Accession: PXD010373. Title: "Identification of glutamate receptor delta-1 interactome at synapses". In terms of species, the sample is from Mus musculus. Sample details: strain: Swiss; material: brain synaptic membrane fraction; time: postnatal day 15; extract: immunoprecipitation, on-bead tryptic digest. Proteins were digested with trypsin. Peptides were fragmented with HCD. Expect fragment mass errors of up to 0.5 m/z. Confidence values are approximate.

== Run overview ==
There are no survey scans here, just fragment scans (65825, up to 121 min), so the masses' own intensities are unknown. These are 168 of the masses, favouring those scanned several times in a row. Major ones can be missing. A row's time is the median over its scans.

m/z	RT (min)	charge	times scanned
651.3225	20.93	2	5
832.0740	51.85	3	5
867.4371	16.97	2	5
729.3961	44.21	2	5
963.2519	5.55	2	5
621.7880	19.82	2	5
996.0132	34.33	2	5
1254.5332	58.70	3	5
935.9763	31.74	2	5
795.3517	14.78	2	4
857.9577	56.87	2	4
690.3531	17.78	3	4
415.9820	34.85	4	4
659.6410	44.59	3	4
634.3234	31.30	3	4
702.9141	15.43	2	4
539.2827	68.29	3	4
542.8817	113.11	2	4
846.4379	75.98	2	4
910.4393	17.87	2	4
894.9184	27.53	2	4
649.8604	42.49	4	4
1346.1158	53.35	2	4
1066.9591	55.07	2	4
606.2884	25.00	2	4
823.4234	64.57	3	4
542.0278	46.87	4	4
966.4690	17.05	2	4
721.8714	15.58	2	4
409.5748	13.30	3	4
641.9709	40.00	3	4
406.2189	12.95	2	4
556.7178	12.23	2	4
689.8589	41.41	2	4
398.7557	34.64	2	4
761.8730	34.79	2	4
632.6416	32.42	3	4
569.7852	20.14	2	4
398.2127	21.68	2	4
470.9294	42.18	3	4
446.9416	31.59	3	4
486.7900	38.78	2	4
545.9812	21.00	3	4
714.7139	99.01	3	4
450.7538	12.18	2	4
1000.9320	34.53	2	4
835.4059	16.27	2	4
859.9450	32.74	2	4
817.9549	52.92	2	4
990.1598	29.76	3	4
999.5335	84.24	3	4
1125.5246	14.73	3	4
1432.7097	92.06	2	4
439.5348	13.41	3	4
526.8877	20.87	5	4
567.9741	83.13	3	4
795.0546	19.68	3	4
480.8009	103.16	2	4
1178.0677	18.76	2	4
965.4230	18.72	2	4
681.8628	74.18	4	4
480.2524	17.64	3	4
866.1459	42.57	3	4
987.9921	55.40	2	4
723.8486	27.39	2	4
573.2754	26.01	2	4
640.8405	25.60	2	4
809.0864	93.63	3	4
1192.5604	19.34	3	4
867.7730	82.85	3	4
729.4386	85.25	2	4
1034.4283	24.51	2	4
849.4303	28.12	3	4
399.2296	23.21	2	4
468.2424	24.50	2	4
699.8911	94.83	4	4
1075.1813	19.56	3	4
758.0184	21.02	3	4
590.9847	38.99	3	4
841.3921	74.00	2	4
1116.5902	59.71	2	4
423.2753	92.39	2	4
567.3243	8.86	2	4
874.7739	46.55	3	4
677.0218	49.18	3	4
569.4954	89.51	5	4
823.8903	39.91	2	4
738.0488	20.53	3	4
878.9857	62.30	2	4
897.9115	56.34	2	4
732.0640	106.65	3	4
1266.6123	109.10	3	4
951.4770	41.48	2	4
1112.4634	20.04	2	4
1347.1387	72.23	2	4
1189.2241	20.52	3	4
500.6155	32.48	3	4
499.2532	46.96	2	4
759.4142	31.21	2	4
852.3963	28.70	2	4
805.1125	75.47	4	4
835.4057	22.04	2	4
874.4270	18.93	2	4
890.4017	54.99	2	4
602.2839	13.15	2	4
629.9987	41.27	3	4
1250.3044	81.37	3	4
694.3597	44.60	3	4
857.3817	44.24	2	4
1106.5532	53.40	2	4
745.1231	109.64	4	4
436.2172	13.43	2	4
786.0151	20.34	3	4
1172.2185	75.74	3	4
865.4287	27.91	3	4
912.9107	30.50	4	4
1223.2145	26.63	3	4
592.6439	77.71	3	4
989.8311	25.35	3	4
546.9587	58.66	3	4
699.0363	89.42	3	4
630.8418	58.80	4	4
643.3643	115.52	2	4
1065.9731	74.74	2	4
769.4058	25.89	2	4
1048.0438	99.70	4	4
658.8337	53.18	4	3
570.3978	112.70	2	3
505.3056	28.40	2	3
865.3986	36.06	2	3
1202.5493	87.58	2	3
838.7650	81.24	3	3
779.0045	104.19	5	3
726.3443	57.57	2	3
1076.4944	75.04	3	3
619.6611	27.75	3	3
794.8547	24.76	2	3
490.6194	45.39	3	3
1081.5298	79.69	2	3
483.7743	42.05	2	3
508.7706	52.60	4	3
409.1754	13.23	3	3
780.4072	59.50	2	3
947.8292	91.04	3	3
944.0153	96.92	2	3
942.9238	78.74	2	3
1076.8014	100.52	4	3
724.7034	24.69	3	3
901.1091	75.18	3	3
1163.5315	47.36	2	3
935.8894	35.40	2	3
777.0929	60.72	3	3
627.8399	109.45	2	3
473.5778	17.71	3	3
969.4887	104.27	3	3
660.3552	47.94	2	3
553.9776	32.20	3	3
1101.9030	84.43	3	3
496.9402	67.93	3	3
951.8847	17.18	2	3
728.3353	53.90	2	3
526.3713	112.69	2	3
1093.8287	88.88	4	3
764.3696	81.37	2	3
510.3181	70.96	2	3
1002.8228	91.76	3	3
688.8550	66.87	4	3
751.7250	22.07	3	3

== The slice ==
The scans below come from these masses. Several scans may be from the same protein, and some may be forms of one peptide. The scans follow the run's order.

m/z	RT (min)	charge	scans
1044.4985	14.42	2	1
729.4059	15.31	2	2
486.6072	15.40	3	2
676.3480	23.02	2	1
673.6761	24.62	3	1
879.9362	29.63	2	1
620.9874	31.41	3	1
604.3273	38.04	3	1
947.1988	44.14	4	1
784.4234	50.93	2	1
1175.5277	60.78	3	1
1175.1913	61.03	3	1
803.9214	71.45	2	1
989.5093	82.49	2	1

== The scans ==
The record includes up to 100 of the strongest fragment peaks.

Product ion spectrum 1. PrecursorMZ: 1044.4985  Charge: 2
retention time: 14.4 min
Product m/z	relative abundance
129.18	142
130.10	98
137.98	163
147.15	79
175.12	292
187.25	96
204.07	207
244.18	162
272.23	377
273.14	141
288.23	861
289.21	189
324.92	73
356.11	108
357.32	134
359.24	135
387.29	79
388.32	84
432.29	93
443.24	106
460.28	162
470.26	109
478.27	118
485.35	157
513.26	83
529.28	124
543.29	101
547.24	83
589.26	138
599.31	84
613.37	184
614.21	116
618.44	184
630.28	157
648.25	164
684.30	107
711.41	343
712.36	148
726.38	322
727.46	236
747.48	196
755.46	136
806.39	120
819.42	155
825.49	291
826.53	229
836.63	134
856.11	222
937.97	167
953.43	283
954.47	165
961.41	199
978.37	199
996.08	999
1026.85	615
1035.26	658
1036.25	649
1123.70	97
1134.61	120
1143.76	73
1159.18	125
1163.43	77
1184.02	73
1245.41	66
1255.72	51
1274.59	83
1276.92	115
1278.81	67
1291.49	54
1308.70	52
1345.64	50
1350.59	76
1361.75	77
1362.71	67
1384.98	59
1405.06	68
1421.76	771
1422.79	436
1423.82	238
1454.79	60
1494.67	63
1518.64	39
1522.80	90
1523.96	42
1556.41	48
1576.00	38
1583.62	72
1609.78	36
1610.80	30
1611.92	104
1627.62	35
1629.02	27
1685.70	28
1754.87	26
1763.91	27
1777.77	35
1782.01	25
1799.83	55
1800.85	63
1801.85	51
Top candidate: SSSDTSTPEELKVHEGDLR picked at isotope +1 [very high]
Annotation: y2 +LR = 288.23 | y4 +GD = 460.28 | y5 +E = 589.26 | y6 +H = 726.38 | y7 +V = 825.49 | y8 +K = 953.43 | y12 = 1421.76 | y12²⁺ = 711.41 | y13 +T = 1522.80 | y15²⁺ +TS = 856.11 | b5 = 478.27 | b11 = 1134.61 | b13 +KV = 1361.75 | b17 = 1799.83 | y4-NH3 = 443.24 | b3-H2O = 244.18 | b4-H2O = 359.24 | b6-H2O = 547.24 | b7-H2O = 648.25 | a2 = 147.15 | b2 or y1 = 175.12 | prec-H2O²⁺ = 1035.26 | y8 isotope = 954.47 | b13 isotope = 1362.71 | y12 isotope = 1422.79 | y13 isotope = 1523.96 | b17 isotope = 1800.85

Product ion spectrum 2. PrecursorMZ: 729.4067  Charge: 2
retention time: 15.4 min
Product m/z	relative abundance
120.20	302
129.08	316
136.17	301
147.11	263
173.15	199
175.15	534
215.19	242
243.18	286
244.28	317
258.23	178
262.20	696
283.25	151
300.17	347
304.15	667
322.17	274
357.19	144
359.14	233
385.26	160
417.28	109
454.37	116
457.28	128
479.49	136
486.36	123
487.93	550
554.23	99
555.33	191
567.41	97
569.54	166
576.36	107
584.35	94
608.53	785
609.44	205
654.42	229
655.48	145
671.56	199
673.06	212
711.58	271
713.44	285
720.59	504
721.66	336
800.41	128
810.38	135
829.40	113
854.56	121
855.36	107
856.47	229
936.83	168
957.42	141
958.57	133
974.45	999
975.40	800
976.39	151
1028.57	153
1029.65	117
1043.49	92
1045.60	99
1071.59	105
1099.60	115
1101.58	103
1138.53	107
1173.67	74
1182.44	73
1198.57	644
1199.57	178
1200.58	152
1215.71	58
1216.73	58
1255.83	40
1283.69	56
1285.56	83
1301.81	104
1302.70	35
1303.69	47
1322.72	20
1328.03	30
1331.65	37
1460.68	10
Top candidate: IEGLSSTVVGRPSR [very high]
Annotation: y1 +R = 175.15 | y2 +S = 262.20 | y3 +P = 359.14 | y6 +VGR = 671.56 | y9 +STV = 958.57 | y10 +S = 1045.60 | y12 +GL = 1215.71 | y12²⁺ = 608.53 | y13²⁺ +E = 673.06 | b2 +IE = 243.18 | b3 +G = 300.17 | b11 = 1099.60 | b13 +PS = 1283.69 | y5-NH3 = 555.33 | y6-NH3 = 654.42 | y8-NH3 = 854.56 | y10-NH3 = 1028.57 | a2 = 215.19 | a4 = 385.26 | a13 = 1255.83 | prec-H2O²⁺ = 720.59 | y10-NH3 isotope = 1029.65

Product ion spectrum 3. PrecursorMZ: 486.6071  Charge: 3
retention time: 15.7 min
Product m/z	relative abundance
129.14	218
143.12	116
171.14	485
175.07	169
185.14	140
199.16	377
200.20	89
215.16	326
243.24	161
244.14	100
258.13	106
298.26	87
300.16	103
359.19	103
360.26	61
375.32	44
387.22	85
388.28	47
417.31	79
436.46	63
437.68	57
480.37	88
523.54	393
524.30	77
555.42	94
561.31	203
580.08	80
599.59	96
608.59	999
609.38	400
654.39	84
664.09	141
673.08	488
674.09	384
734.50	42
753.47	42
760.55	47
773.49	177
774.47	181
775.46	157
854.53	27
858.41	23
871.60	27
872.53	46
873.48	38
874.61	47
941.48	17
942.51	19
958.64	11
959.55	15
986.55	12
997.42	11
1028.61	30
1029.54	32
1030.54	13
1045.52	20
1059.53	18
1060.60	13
The same neutral mass as scan 2, in a different charge state and at about the same time. Recurring here: that scan's b2, b3, y1, y3, y9, y10, y12²⁺ and y13²⁺.
Top candidate: IEGLSSTVVGRPSR [very high]
Annotation: y1 +R = 175.07 | y3 +PS = 359.19 | y4²⁺ +R = 258.13 | y8 = 871.60 | y8²⁺ = 436.46 | y9 +S = 958.64 | y10 +S = 1045.52 | y10²⁺ = 523.54 | y11²⁺ +L = 580.08 | y11³⁺ = 387.22 | y12²⁺ +G = 608.59 | y13²⁺ +E = 673.08 | b2 +IE = 243.24 | b3 +G = 300.16 | y5-NH3 = 555.42 | y6-NH3 = 654.39 | y7-NH3 = 753.47 | y8-NH3 = 854.53 | y10-NH3 = 1028.61 | y13-H2O²⁺ = 664.09 | a2 = 215.16

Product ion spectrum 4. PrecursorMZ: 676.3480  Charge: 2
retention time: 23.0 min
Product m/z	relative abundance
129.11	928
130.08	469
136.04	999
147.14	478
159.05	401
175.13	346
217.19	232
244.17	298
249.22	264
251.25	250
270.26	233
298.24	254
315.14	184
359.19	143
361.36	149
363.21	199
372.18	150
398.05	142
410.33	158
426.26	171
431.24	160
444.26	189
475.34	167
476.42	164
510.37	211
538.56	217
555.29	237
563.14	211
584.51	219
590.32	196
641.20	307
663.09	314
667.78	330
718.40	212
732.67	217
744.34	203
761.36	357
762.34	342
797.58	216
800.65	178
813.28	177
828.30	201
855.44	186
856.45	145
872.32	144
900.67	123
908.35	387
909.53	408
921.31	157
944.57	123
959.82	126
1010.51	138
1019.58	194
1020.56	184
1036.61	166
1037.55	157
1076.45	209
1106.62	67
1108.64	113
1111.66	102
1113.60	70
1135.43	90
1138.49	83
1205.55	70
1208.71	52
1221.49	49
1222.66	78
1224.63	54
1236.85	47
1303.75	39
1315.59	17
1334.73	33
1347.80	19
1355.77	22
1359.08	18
Top candidate: ESVQFAQSNLTK [very high]
Annotation: y1 +K = 147.14 | y3 +LT = 361.36 | y4 +N = 475.34 | y7 +AQS = 761.36 | y8 +F = 908.35 | y9 +Q = 1036.61 | y10 +V = 1135.43 | y11 +S = 1222.66 | b2 +ES = 217.19 | b4 +VQ = 444.26 | b11 = 1205.55 | y1-H2O = 129.11 | y7-NH3 = 744.34 | y9-NH3 = 1019.58 | b3-H2O = 298.24 | b4-H2O = 426.26 | a5 = 563.14

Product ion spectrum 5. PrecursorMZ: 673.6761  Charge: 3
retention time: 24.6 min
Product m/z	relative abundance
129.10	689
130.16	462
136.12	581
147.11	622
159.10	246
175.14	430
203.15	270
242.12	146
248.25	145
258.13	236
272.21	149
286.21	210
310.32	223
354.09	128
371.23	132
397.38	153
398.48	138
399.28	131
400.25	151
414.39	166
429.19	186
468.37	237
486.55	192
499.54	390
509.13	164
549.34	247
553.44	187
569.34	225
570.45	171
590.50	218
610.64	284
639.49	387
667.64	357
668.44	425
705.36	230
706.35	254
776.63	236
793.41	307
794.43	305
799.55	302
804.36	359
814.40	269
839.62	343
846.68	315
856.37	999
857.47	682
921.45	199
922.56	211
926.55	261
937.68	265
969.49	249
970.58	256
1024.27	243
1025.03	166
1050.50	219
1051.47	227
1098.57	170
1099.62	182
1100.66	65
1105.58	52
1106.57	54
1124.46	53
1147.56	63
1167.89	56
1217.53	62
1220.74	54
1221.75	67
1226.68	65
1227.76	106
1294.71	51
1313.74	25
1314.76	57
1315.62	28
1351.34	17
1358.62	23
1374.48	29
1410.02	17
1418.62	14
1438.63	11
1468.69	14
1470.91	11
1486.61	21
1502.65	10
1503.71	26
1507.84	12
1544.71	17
Top candidate: ELRSELAGIEQSHTSAYK [high]
Annotation: y1 +K = 147.11 | y2 +Y = 310.32 | y4 +SA = 468.37 | y5 +T = 569.34 | y6 +H = 706.35 | y7 +S = 793.41 | y7²⁺ = 397.38 | y8 +Q = 921.45 | y9 +E = 1050.50 | y11 +GI = 1220.74 | y11²⁺ = 610.64 | b7 = 799.55 | b7²⁺ = 400.25 | b8 +G = 856.37 | b8²⁺ = 429.19 | b9 +I = 969.49 | b10 +E = 1098.57 | b11 +Q = 1226.68 | b12 +S = 1313.74 | b14²⁺ +HT = 776.63 | y1-H2O = 129.10 | b16-H2O²⁺ = 846.68 | a3 = 371.23 | prec-H2O³⁺ = 667.64 | imm(Y) = 136.12 | b8 isotope = 857.47

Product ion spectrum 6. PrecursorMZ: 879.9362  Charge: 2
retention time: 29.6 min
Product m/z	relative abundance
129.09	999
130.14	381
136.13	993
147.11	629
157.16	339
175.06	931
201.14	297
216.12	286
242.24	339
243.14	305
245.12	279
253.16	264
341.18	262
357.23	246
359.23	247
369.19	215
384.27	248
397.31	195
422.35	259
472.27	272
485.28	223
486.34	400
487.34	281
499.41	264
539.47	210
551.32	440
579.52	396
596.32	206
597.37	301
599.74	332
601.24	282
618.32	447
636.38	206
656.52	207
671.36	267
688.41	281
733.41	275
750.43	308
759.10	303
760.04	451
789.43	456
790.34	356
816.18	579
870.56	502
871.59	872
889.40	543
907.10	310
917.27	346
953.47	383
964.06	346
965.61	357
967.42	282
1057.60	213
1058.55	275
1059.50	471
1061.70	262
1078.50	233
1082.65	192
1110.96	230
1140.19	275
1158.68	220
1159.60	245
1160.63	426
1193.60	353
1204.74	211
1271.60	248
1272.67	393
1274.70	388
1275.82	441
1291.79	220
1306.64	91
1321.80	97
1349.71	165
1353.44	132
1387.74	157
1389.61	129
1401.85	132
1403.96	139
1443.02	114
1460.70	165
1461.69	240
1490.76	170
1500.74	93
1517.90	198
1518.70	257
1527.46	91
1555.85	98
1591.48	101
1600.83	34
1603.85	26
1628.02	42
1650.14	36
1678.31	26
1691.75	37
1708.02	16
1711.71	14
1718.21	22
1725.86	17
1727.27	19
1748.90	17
Top candidate: GALGGEDTGIVTHEQFK [very high]
Annotation: y1 +K = 147.11 | y3 +QF = 422.35 | y4 +E = 551.32 | y5 +H = 688.41 | y6 +T = 789.43 | y9 +GIV = 1058.55 | y10 +T = 1159.60 | y11 +D = 1274.70 | y13 +GE = 1460.70 | y14 +G = 1517.90 | y15²⁺ +L = 816.18 | b2 +GA = 129.09 | b3 +L = 242.24 | b6 +GGE = 485.28 | b15²⁺ = 733.41 | y5-NH3 = 671.36 | y14-NH3 = 1500.74

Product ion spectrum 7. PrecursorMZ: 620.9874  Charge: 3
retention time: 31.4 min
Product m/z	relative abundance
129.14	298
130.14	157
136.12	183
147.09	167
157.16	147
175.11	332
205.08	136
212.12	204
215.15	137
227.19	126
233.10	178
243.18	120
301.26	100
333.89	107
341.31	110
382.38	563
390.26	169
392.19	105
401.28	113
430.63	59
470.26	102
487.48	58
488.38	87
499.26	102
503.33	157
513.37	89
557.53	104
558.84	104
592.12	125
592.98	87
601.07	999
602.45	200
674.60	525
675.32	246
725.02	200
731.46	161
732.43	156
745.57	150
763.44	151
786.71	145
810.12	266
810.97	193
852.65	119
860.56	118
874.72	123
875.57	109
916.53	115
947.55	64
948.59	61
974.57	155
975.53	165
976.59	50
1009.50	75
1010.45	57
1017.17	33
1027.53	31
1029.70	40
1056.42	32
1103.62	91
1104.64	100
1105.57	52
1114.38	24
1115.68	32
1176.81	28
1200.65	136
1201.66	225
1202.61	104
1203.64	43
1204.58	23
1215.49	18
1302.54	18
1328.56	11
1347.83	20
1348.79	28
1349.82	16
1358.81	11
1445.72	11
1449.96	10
Top candidate: GSQQLFPENEEVISKR [very high]
Annotation: y1 +R = 175.11 | y3 +SK = 390.26 | y4 +I = 503.33 | y5 +V = 602.45 | y6 +E = 731.46 | y7 +E = 860.56 | y7²⁺ = 430.63 | y8 +N = 974.57 | y9 +E = 1103.62 | y10 +P = 1200.65 | y10²⁺ = 601.07 | y11 +F = 1347.83 | y11²⁺ = 674.60 | b4 = 401.28 | y1-H2O = 157.16

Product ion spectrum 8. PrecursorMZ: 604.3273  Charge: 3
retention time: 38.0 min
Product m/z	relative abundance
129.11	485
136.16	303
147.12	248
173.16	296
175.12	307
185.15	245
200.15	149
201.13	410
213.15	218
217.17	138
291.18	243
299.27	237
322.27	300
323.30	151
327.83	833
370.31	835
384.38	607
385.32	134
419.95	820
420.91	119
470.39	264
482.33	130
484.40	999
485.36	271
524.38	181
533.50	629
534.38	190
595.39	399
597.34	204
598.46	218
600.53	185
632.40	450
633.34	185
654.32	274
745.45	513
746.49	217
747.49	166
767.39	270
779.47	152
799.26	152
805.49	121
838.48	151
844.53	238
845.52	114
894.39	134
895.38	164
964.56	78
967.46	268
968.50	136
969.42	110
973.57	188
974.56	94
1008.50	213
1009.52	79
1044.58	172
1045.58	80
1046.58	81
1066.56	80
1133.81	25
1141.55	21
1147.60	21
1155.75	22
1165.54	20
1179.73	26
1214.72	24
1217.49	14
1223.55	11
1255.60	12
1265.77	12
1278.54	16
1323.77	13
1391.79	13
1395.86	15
Top candidate: SRTHDGLAEVLVLEGSK [very high]
Annotation: y1 +K = 147.12 | y3 +GS = 291.18 | y6 +VLE = 632.40 | y7 +L = 745.45 | y8 +V = 844.53 | y9 +E = 973.57 | y10 +A = 1044.58 | y12 +GL = 1214.72 | b3²⁺ +SRT = 173.16 | b4 +H = 482.33 | b5 +D = 597.34 | b5²⁺ = 299.27 | b6 +G = 654.32 | b6²⁺ = 327.83 | b7 +L = 767.39 | b7²⁺ = 384.38 | b8 +A = 838.48 | b8²⁺ = 419.95 | b9 +E = 967.46 | b9²⁺ = 484.40 | b10 +V = 1066.56 | b11 +L = 1179.73 | b13 +VL = 1391.79 | y1-H2O = 129.11 | y2-NH3 = 217.17 | y5 or b10²⁺ = 533.50 | prec-H2O³⁺ = 598.46 | y6 isotope = 633.34 | y7 isotope = 746.49 | y8 isotope = 845.52 | b9 isotope = 968.50 | y9 isotope = 974.56 | y10 isotope = 1045.58

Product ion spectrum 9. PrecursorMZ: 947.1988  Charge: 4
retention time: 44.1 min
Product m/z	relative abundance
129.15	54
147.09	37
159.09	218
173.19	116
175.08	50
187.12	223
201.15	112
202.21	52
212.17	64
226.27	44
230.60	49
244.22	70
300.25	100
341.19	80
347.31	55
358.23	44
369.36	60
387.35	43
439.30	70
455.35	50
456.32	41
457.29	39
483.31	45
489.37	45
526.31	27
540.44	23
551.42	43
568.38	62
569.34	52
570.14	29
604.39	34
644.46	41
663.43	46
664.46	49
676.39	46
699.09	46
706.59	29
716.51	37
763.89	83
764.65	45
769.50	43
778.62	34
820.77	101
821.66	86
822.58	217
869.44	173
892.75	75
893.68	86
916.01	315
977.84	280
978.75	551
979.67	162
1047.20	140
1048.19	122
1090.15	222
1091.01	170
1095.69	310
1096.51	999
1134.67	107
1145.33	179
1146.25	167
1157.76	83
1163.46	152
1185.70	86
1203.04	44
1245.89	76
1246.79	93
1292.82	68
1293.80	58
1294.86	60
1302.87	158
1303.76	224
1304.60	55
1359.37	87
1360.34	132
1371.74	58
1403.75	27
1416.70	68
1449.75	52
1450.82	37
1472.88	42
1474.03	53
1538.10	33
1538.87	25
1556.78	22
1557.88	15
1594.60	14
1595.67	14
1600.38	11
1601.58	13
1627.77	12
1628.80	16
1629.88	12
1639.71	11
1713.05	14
Top candidate: SVISNPNENLINSNPVHNSDSANTEQAYLSDRER picked at isotope +1 [very low] / SVISNPNENLINSN(+0.98)PVHNSDSANTEQAYLSDRER [very low] / SVISNPNENLINSNPVHN(+0.98)SDSANTEQAYLSDRER [very low] / SVISNPNENLINSNPVHNSDSAN(+0.98)TEQAYLSDRER [very low]
Annotation for the first candidate: y1 +R = 175.08 | y3²⁺ +RE = 230.60 | y14 = 1639.71 | y14²⁺ = 820.77 | y17²⁺ +NSD = 978.75 | y18²⁺ +H = 1047.20 | y19²⁺ +V = 1096.51 | y20²⁺ +P = 1145.33 | y20³⁺ = 763.89 | y22²⁺ +SN = 1245.89 | y23²⁺ +N = 1302.87 | y24²⁺ +I = 1359.37 | y26²⁺ +NL = 1472.88 | y29³⁺ +PNE = 1095.69 | b2 +SV = 187.12 | b3 +I = 300.25 | b4 +S = 387.35 | y5-H2O = 644.46 | b4-H2O = 369.36 | b5-H2O = 483.31 | b11-H2O = 1163.46 | a2 = 159.09

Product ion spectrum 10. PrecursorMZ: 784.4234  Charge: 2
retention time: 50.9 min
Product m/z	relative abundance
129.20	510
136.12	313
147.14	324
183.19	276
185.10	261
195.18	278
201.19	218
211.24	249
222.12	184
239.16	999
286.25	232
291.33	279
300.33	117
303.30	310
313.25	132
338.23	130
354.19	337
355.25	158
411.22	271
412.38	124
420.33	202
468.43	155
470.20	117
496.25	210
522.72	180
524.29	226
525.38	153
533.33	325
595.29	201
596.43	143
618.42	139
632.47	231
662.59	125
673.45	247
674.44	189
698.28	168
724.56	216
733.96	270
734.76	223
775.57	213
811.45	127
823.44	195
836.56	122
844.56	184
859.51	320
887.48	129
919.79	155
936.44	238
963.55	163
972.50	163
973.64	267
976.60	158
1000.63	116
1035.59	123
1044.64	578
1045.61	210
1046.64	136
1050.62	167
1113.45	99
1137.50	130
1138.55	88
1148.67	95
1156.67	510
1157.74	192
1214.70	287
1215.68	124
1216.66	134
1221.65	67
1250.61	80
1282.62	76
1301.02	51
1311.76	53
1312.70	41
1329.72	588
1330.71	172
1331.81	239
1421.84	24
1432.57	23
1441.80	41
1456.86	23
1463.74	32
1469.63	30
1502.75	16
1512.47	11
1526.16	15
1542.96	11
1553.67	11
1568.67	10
Relative to scan 8, the neutral mass is about 243.13 Da lighter. Shared peaks include that scan's y1, y3, y6, y8, y9, y10 and y12. Shifted by that mass: that scan's b4 to 239.16 (b2 here), b5 to 354.19 (b3 here), b6 to 411.22 (b4 here), b7 to 524.29 (b5 here), b8 to 595.29 (b6 here).
Top candidate: THDGLAEVLVLEGSK [very high]
Annotation: y1 +K = 147.14 | y3 +GS = 291.33 | y4 +E = 420.33 | y5 +L = 533.33 | y6 +V = 632.47 | y8 +VL = 844.56 | y9 +E = 973.64 | y10 +A = 1044.64 | y11 +L = 1157.74 | y12 +G = 1214.70 | y13 +D = 1329.72 | y14²⁺ +H = 733.96 | b2 +TH = 239.16 | b3 +D = 354.19 | b4 +G = 411.22 | b5 +L = 524.29 | b6 +A = 595.29 | b8 +EV = 823.44 | b9 +L = 936.44 | b10 +V = 1035.59 | b11 +L = 1148.67 | b14 +EGS = 1421.84 | y1-H2O = 129.20 | y13-H2O = 1311.76 | a2 = 211.24 | a5 = 496.25 | prec-H2O²⁺ = 775.57 | y10 isotope = 1045.61 | y12 isotope = 1215.68 | y13 isotope = 1330.71

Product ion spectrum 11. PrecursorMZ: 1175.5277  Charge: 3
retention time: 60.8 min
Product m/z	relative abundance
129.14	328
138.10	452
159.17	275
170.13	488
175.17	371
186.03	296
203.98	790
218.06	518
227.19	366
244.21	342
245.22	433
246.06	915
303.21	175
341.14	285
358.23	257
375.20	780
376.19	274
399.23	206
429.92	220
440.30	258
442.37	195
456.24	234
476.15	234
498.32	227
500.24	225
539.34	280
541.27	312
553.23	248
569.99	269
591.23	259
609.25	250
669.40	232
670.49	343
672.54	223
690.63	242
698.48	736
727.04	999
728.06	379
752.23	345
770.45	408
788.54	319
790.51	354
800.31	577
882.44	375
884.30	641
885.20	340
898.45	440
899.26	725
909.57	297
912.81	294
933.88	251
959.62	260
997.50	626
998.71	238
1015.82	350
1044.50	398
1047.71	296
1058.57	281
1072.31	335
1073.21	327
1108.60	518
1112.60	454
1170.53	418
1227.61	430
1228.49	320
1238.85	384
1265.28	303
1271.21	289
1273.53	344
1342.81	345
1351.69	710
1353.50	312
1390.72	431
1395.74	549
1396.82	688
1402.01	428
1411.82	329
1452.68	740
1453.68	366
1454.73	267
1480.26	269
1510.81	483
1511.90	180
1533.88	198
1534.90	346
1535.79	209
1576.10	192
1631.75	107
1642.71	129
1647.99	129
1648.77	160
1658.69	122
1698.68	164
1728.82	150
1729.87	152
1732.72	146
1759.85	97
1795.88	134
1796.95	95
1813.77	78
Top candidate: NMEMSETPESHGTPEAPFVGPWDLNTGATHQR picked at isotope +1 [very high]
Annotation: y1 +R = 175.17 | y2 +Q = 303.21 | y3 +H = 440.30 | y4 +T = 541.27 | y6 +GA = 669.40 | y7 +T = 770.45 | y8 +N = 884.30 | y9 +L = 997.50 | y10 +D = 1112.60 | y12 +PW = 1395.74 | y13 +G = 1452.68 | y13²⁺ = 727.04 | y15 +FV = 1698.68 | y16 +P = 1795.88 | y16²⁺ = 898.45 | y17²⁺ +A = 933.88 | y26²⁺ = 1402.01 | b2 +NM = 246.06 | b3 +E = 375.20 | b11 = 1273.53 | b16 = 1728.82 | b3-NH3 = 358.23 | a2 = 218.06 | y19³⁺ or y12²⁺ = 698.48 | b29-H2O²⁺ or y14-H2O = 1533.88 | imm(W) = 159.17 | b3 isotope = 376.19 | y8 isotope = 885.20 | y13 isotope = 1453.68 | b16 isotope = 1729.87 | y16 isotope = 1796.95

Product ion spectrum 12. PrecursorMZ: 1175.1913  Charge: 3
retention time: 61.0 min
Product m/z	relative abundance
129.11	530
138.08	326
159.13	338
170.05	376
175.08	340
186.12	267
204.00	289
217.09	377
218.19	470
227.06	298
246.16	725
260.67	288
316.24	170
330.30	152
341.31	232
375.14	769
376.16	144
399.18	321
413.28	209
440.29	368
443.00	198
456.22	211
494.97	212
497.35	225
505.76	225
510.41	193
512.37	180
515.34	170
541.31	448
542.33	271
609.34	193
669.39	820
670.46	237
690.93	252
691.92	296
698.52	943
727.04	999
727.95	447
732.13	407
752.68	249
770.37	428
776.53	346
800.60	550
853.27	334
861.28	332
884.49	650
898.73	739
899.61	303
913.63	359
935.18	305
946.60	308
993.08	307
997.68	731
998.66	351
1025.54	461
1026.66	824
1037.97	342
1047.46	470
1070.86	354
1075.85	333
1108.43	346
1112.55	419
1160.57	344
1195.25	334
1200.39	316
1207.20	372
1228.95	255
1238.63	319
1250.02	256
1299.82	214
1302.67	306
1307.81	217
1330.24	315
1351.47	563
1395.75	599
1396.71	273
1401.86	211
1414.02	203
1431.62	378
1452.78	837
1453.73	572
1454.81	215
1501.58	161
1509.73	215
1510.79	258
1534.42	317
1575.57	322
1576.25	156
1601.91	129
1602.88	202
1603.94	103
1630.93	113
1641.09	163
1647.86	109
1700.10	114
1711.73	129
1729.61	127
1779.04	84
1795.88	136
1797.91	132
Top candidate: NMEMSETPESHGTPEAPFVGPWDLNTGATHQR [very high]
Annotation: y1 +R = 175.08 | y3 +HQ = 440.29 | y4 +T = 541.31 | y6 +GA = 669.39 | y7 +T = 770.37 | y8 +N = 884.49 | y8²⁺ = 443.00 | y9 +L = 997.68 | y10 +D = 1112.55 | y12 +PW = 1395.75 | y13 +G = 1452.78 | y13²⁺ = 727.04 | y14²⁺ +V = 776.53 | y16 +PF = 1795.88 | y16²⁺ = 898.73 | y19²⁺ +PEA = 1047.46 | y20³⁺ +T = 732.13 | y24²⁺ = 1302.67 | y25²⁺ +P = 1351.47 | y26²⁺ +T = 1401.86 | y26³⁺ = 935.18 | y28²⁺ +SE = 1509.73 | y29²⁺ +M = 1575.57 | b2 +NM = 246.16 | b3 +E = 375.14 | b13 = 1431.62 | b17²⁺ = 913.63 | y30-H2O²⁺ = 1630.93 | b16-NH3 = 1711.73 | a2 = 218.19 | y19³⁺ or y12²⁺ = 698.52 | imm(W) = 159.13 | b3 isotope = 376.16 | y6 isotope = 670.46 | y12 isotope = 1396.71 | y13 isotope = 1453.73

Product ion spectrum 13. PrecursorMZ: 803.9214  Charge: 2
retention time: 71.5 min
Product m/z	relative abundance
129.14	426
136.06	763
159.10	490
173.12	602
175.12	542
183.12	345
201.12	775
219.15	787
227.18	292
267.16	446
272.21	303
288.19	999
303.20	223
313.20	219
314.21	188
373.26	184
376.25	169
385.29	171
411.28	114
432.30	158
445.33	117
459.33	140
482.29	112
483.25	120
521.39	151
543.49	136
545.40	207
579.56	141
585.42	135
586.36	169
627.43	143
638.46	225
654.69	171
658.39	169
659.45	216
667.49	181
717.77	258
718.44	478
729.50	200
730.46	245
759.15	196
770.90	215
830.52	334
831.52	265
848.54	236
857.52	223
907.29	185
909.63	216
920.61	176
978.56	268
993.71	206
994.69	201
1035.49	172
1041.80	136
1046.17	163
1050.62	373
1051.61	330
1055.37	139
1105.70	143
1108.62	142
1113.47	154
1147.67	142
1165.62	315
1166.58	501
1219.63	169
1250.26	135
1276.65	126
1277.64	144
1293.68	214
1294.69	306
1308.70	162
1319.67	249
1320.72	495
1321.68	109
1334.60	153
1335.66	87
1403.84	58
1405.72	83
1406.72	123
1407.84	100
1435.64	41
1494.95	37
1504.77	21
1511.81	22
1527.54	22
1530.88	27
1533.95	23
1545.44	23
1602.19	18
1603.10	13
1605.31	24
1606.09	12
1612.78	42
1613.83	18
Top candidate: SLIQDGYTALLEQR [high]
Annotation: y1 +R = 175.12 | y2 +Q = 303.20 | y3 +E = 432.30 | y4 +L = 545.40 | y5 +L = 658.39 | y6 +A = 729.50 | y7 +T = 830.52 | y8 +Y = 993.71 | y9 +G = 1050.62 | y10 +D = 1165.62 | y11 +Q = 1293.68 | y12 +I = 1406.72 | b2 +SL = 201.12 | b3 +I = 314.21 | y11-NH3 = 1276.65 | b2-H2O = 183.12 | a2 = 173.12 | a6 = 586.36 | a11 or y10-H2O = 1147.67 | imm(Y) = 136.06 | y12 isotope = 1407.84

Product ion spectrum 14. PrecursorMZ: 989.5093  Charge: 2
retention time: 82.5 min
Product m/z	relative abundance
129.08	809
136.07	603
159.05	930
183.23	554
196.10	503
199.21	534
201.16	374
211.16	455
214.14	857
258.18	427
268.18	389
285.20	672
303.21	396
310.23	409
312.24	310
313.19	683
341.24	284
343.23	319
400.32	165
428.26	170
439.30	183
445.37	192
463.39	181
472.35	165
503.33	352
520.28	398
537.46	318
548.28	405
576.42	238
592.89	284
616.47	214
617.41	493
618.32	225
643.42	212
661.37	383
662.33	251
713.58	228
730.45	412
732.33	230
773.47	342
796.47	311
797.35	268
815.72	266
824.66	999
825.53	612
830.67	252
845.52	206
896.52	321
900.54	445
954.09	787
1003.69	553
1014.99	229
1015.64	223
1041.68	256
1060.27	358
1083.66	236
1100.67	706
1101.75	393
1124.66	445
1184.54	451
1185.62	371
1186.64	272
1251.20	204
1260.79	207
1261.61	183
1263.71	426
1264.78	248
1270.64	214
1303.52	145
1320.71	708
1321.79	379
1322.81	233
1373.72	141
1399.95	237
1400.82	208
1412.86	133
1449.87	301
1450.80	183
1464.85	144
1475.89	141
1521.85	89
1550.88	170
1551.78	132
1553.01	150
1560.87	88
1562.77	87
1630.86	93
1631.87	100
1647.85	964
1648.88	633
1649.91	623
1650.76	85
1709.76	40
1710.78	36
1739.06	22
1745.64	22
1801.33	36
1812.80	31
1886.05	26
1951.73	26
Top candidate: GSSVPTEGYISGLLNDIQK [very high]
Annotation: y4 = 503.33 | y5 +N = 617.41 | y6 +L = 730.45 | y8 +GL = 900.54 | y10 +IS = 1100.67 | y11 +Y = 1263.71 | y12 +G = 1320.71 | y13 +E = 1449.87 | y14 +T = 1550.88 | y15 +P = 1647.85 | y15²⁺ = 824.66 | b5 = 428.26 | b15 = 1475.89 | y1-H2O = 129.08 | y10-NH3 = 1083.66 | y15-NH3 = 1630.86 | b3-H2O = 214.14 | b4-H2O = 313.19 | a4 = 303.21 | a5 = 400.32 | a16 = 1562.77 | imm(Y) = 136.07 | y5 isotope = 618.32 | y10 isotope = 1101.75 | y11 isotope = 1264.78 | y12 isotope = 1321.79 | y13 isotope = 1450.80 | y14 isotope = 1551.78 | y15-NH3 isotope = 1631.87 | y15 isotope = 1648.88

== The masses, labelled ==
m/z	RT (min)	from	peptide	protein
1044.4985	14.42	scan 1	SSSDTSTPEELKVHEGDLR picked at isotope +1	Btbd8
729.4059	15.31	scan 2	IEGLSSTVVGRPSR	Btbd8
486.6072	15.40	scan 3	IEGLSSTVVGRPSR	Btbd8
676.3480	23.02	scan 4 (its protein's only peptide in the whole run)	ESVQFAQSNLTK	Kcnq5 (rests on one peptide)
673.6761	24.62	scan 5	ELRSELAGIEQSHTSAYK	Btbd8
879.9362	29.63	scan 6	GALGGEDTGIVTHEQFK	Pak6
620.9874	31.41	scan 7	GSQQLFPENEEVISKR	Btbd8
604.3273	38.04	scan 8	SRTHDGLAEVLVLEGSK	Amer2
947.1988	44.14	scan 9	SVISNPNENLINSNPVHNSDSANTEQAYLSDRER picked at isotope +1 (only a guess)	Btbd8, if the peptide is right
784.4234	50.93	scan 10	THDGLAEVLVLEGSK	Amer2
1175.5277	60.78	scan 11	NMEMSETPESHGTPEAPFVGPWDLNTGATHQR picked at isotope +1	Btbd8
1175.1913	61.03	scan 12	NMEMSETPESHGTPEAPFVGPWDLNTGATHQR	Btbd8
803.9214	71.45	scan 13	SLIQDGYTALLEQR	Ttc3
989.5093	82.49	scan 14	GSSVPTEGYISGLLNDIQK	Pak6

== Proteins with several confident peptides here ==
- Scans 1, 2, 3, 5, 7, 11 and 12: 5 peptides of BTB/POZ domain-containing protein 8 (Btbd8, D3YUB6). These scans cover residues 643-656, 1020-1037, 1174-1205, 1260-1278 and 1503-1518 of its 1751 residues. Scan 9 may belong here too.
- Scans 6 and 14: 2 peptides of Serine/threonine-protein kinase PAK 6 (Pak6, Q3ULB5). These scans cover residues 73-91 and 376-392 of its 682 residues.
- Scans 8 and 10: 2 peptides of APC membrane recruitment protein 2 (Amer2, Q8CCJ4). These scans cover residues 98-114 of its 672 residues.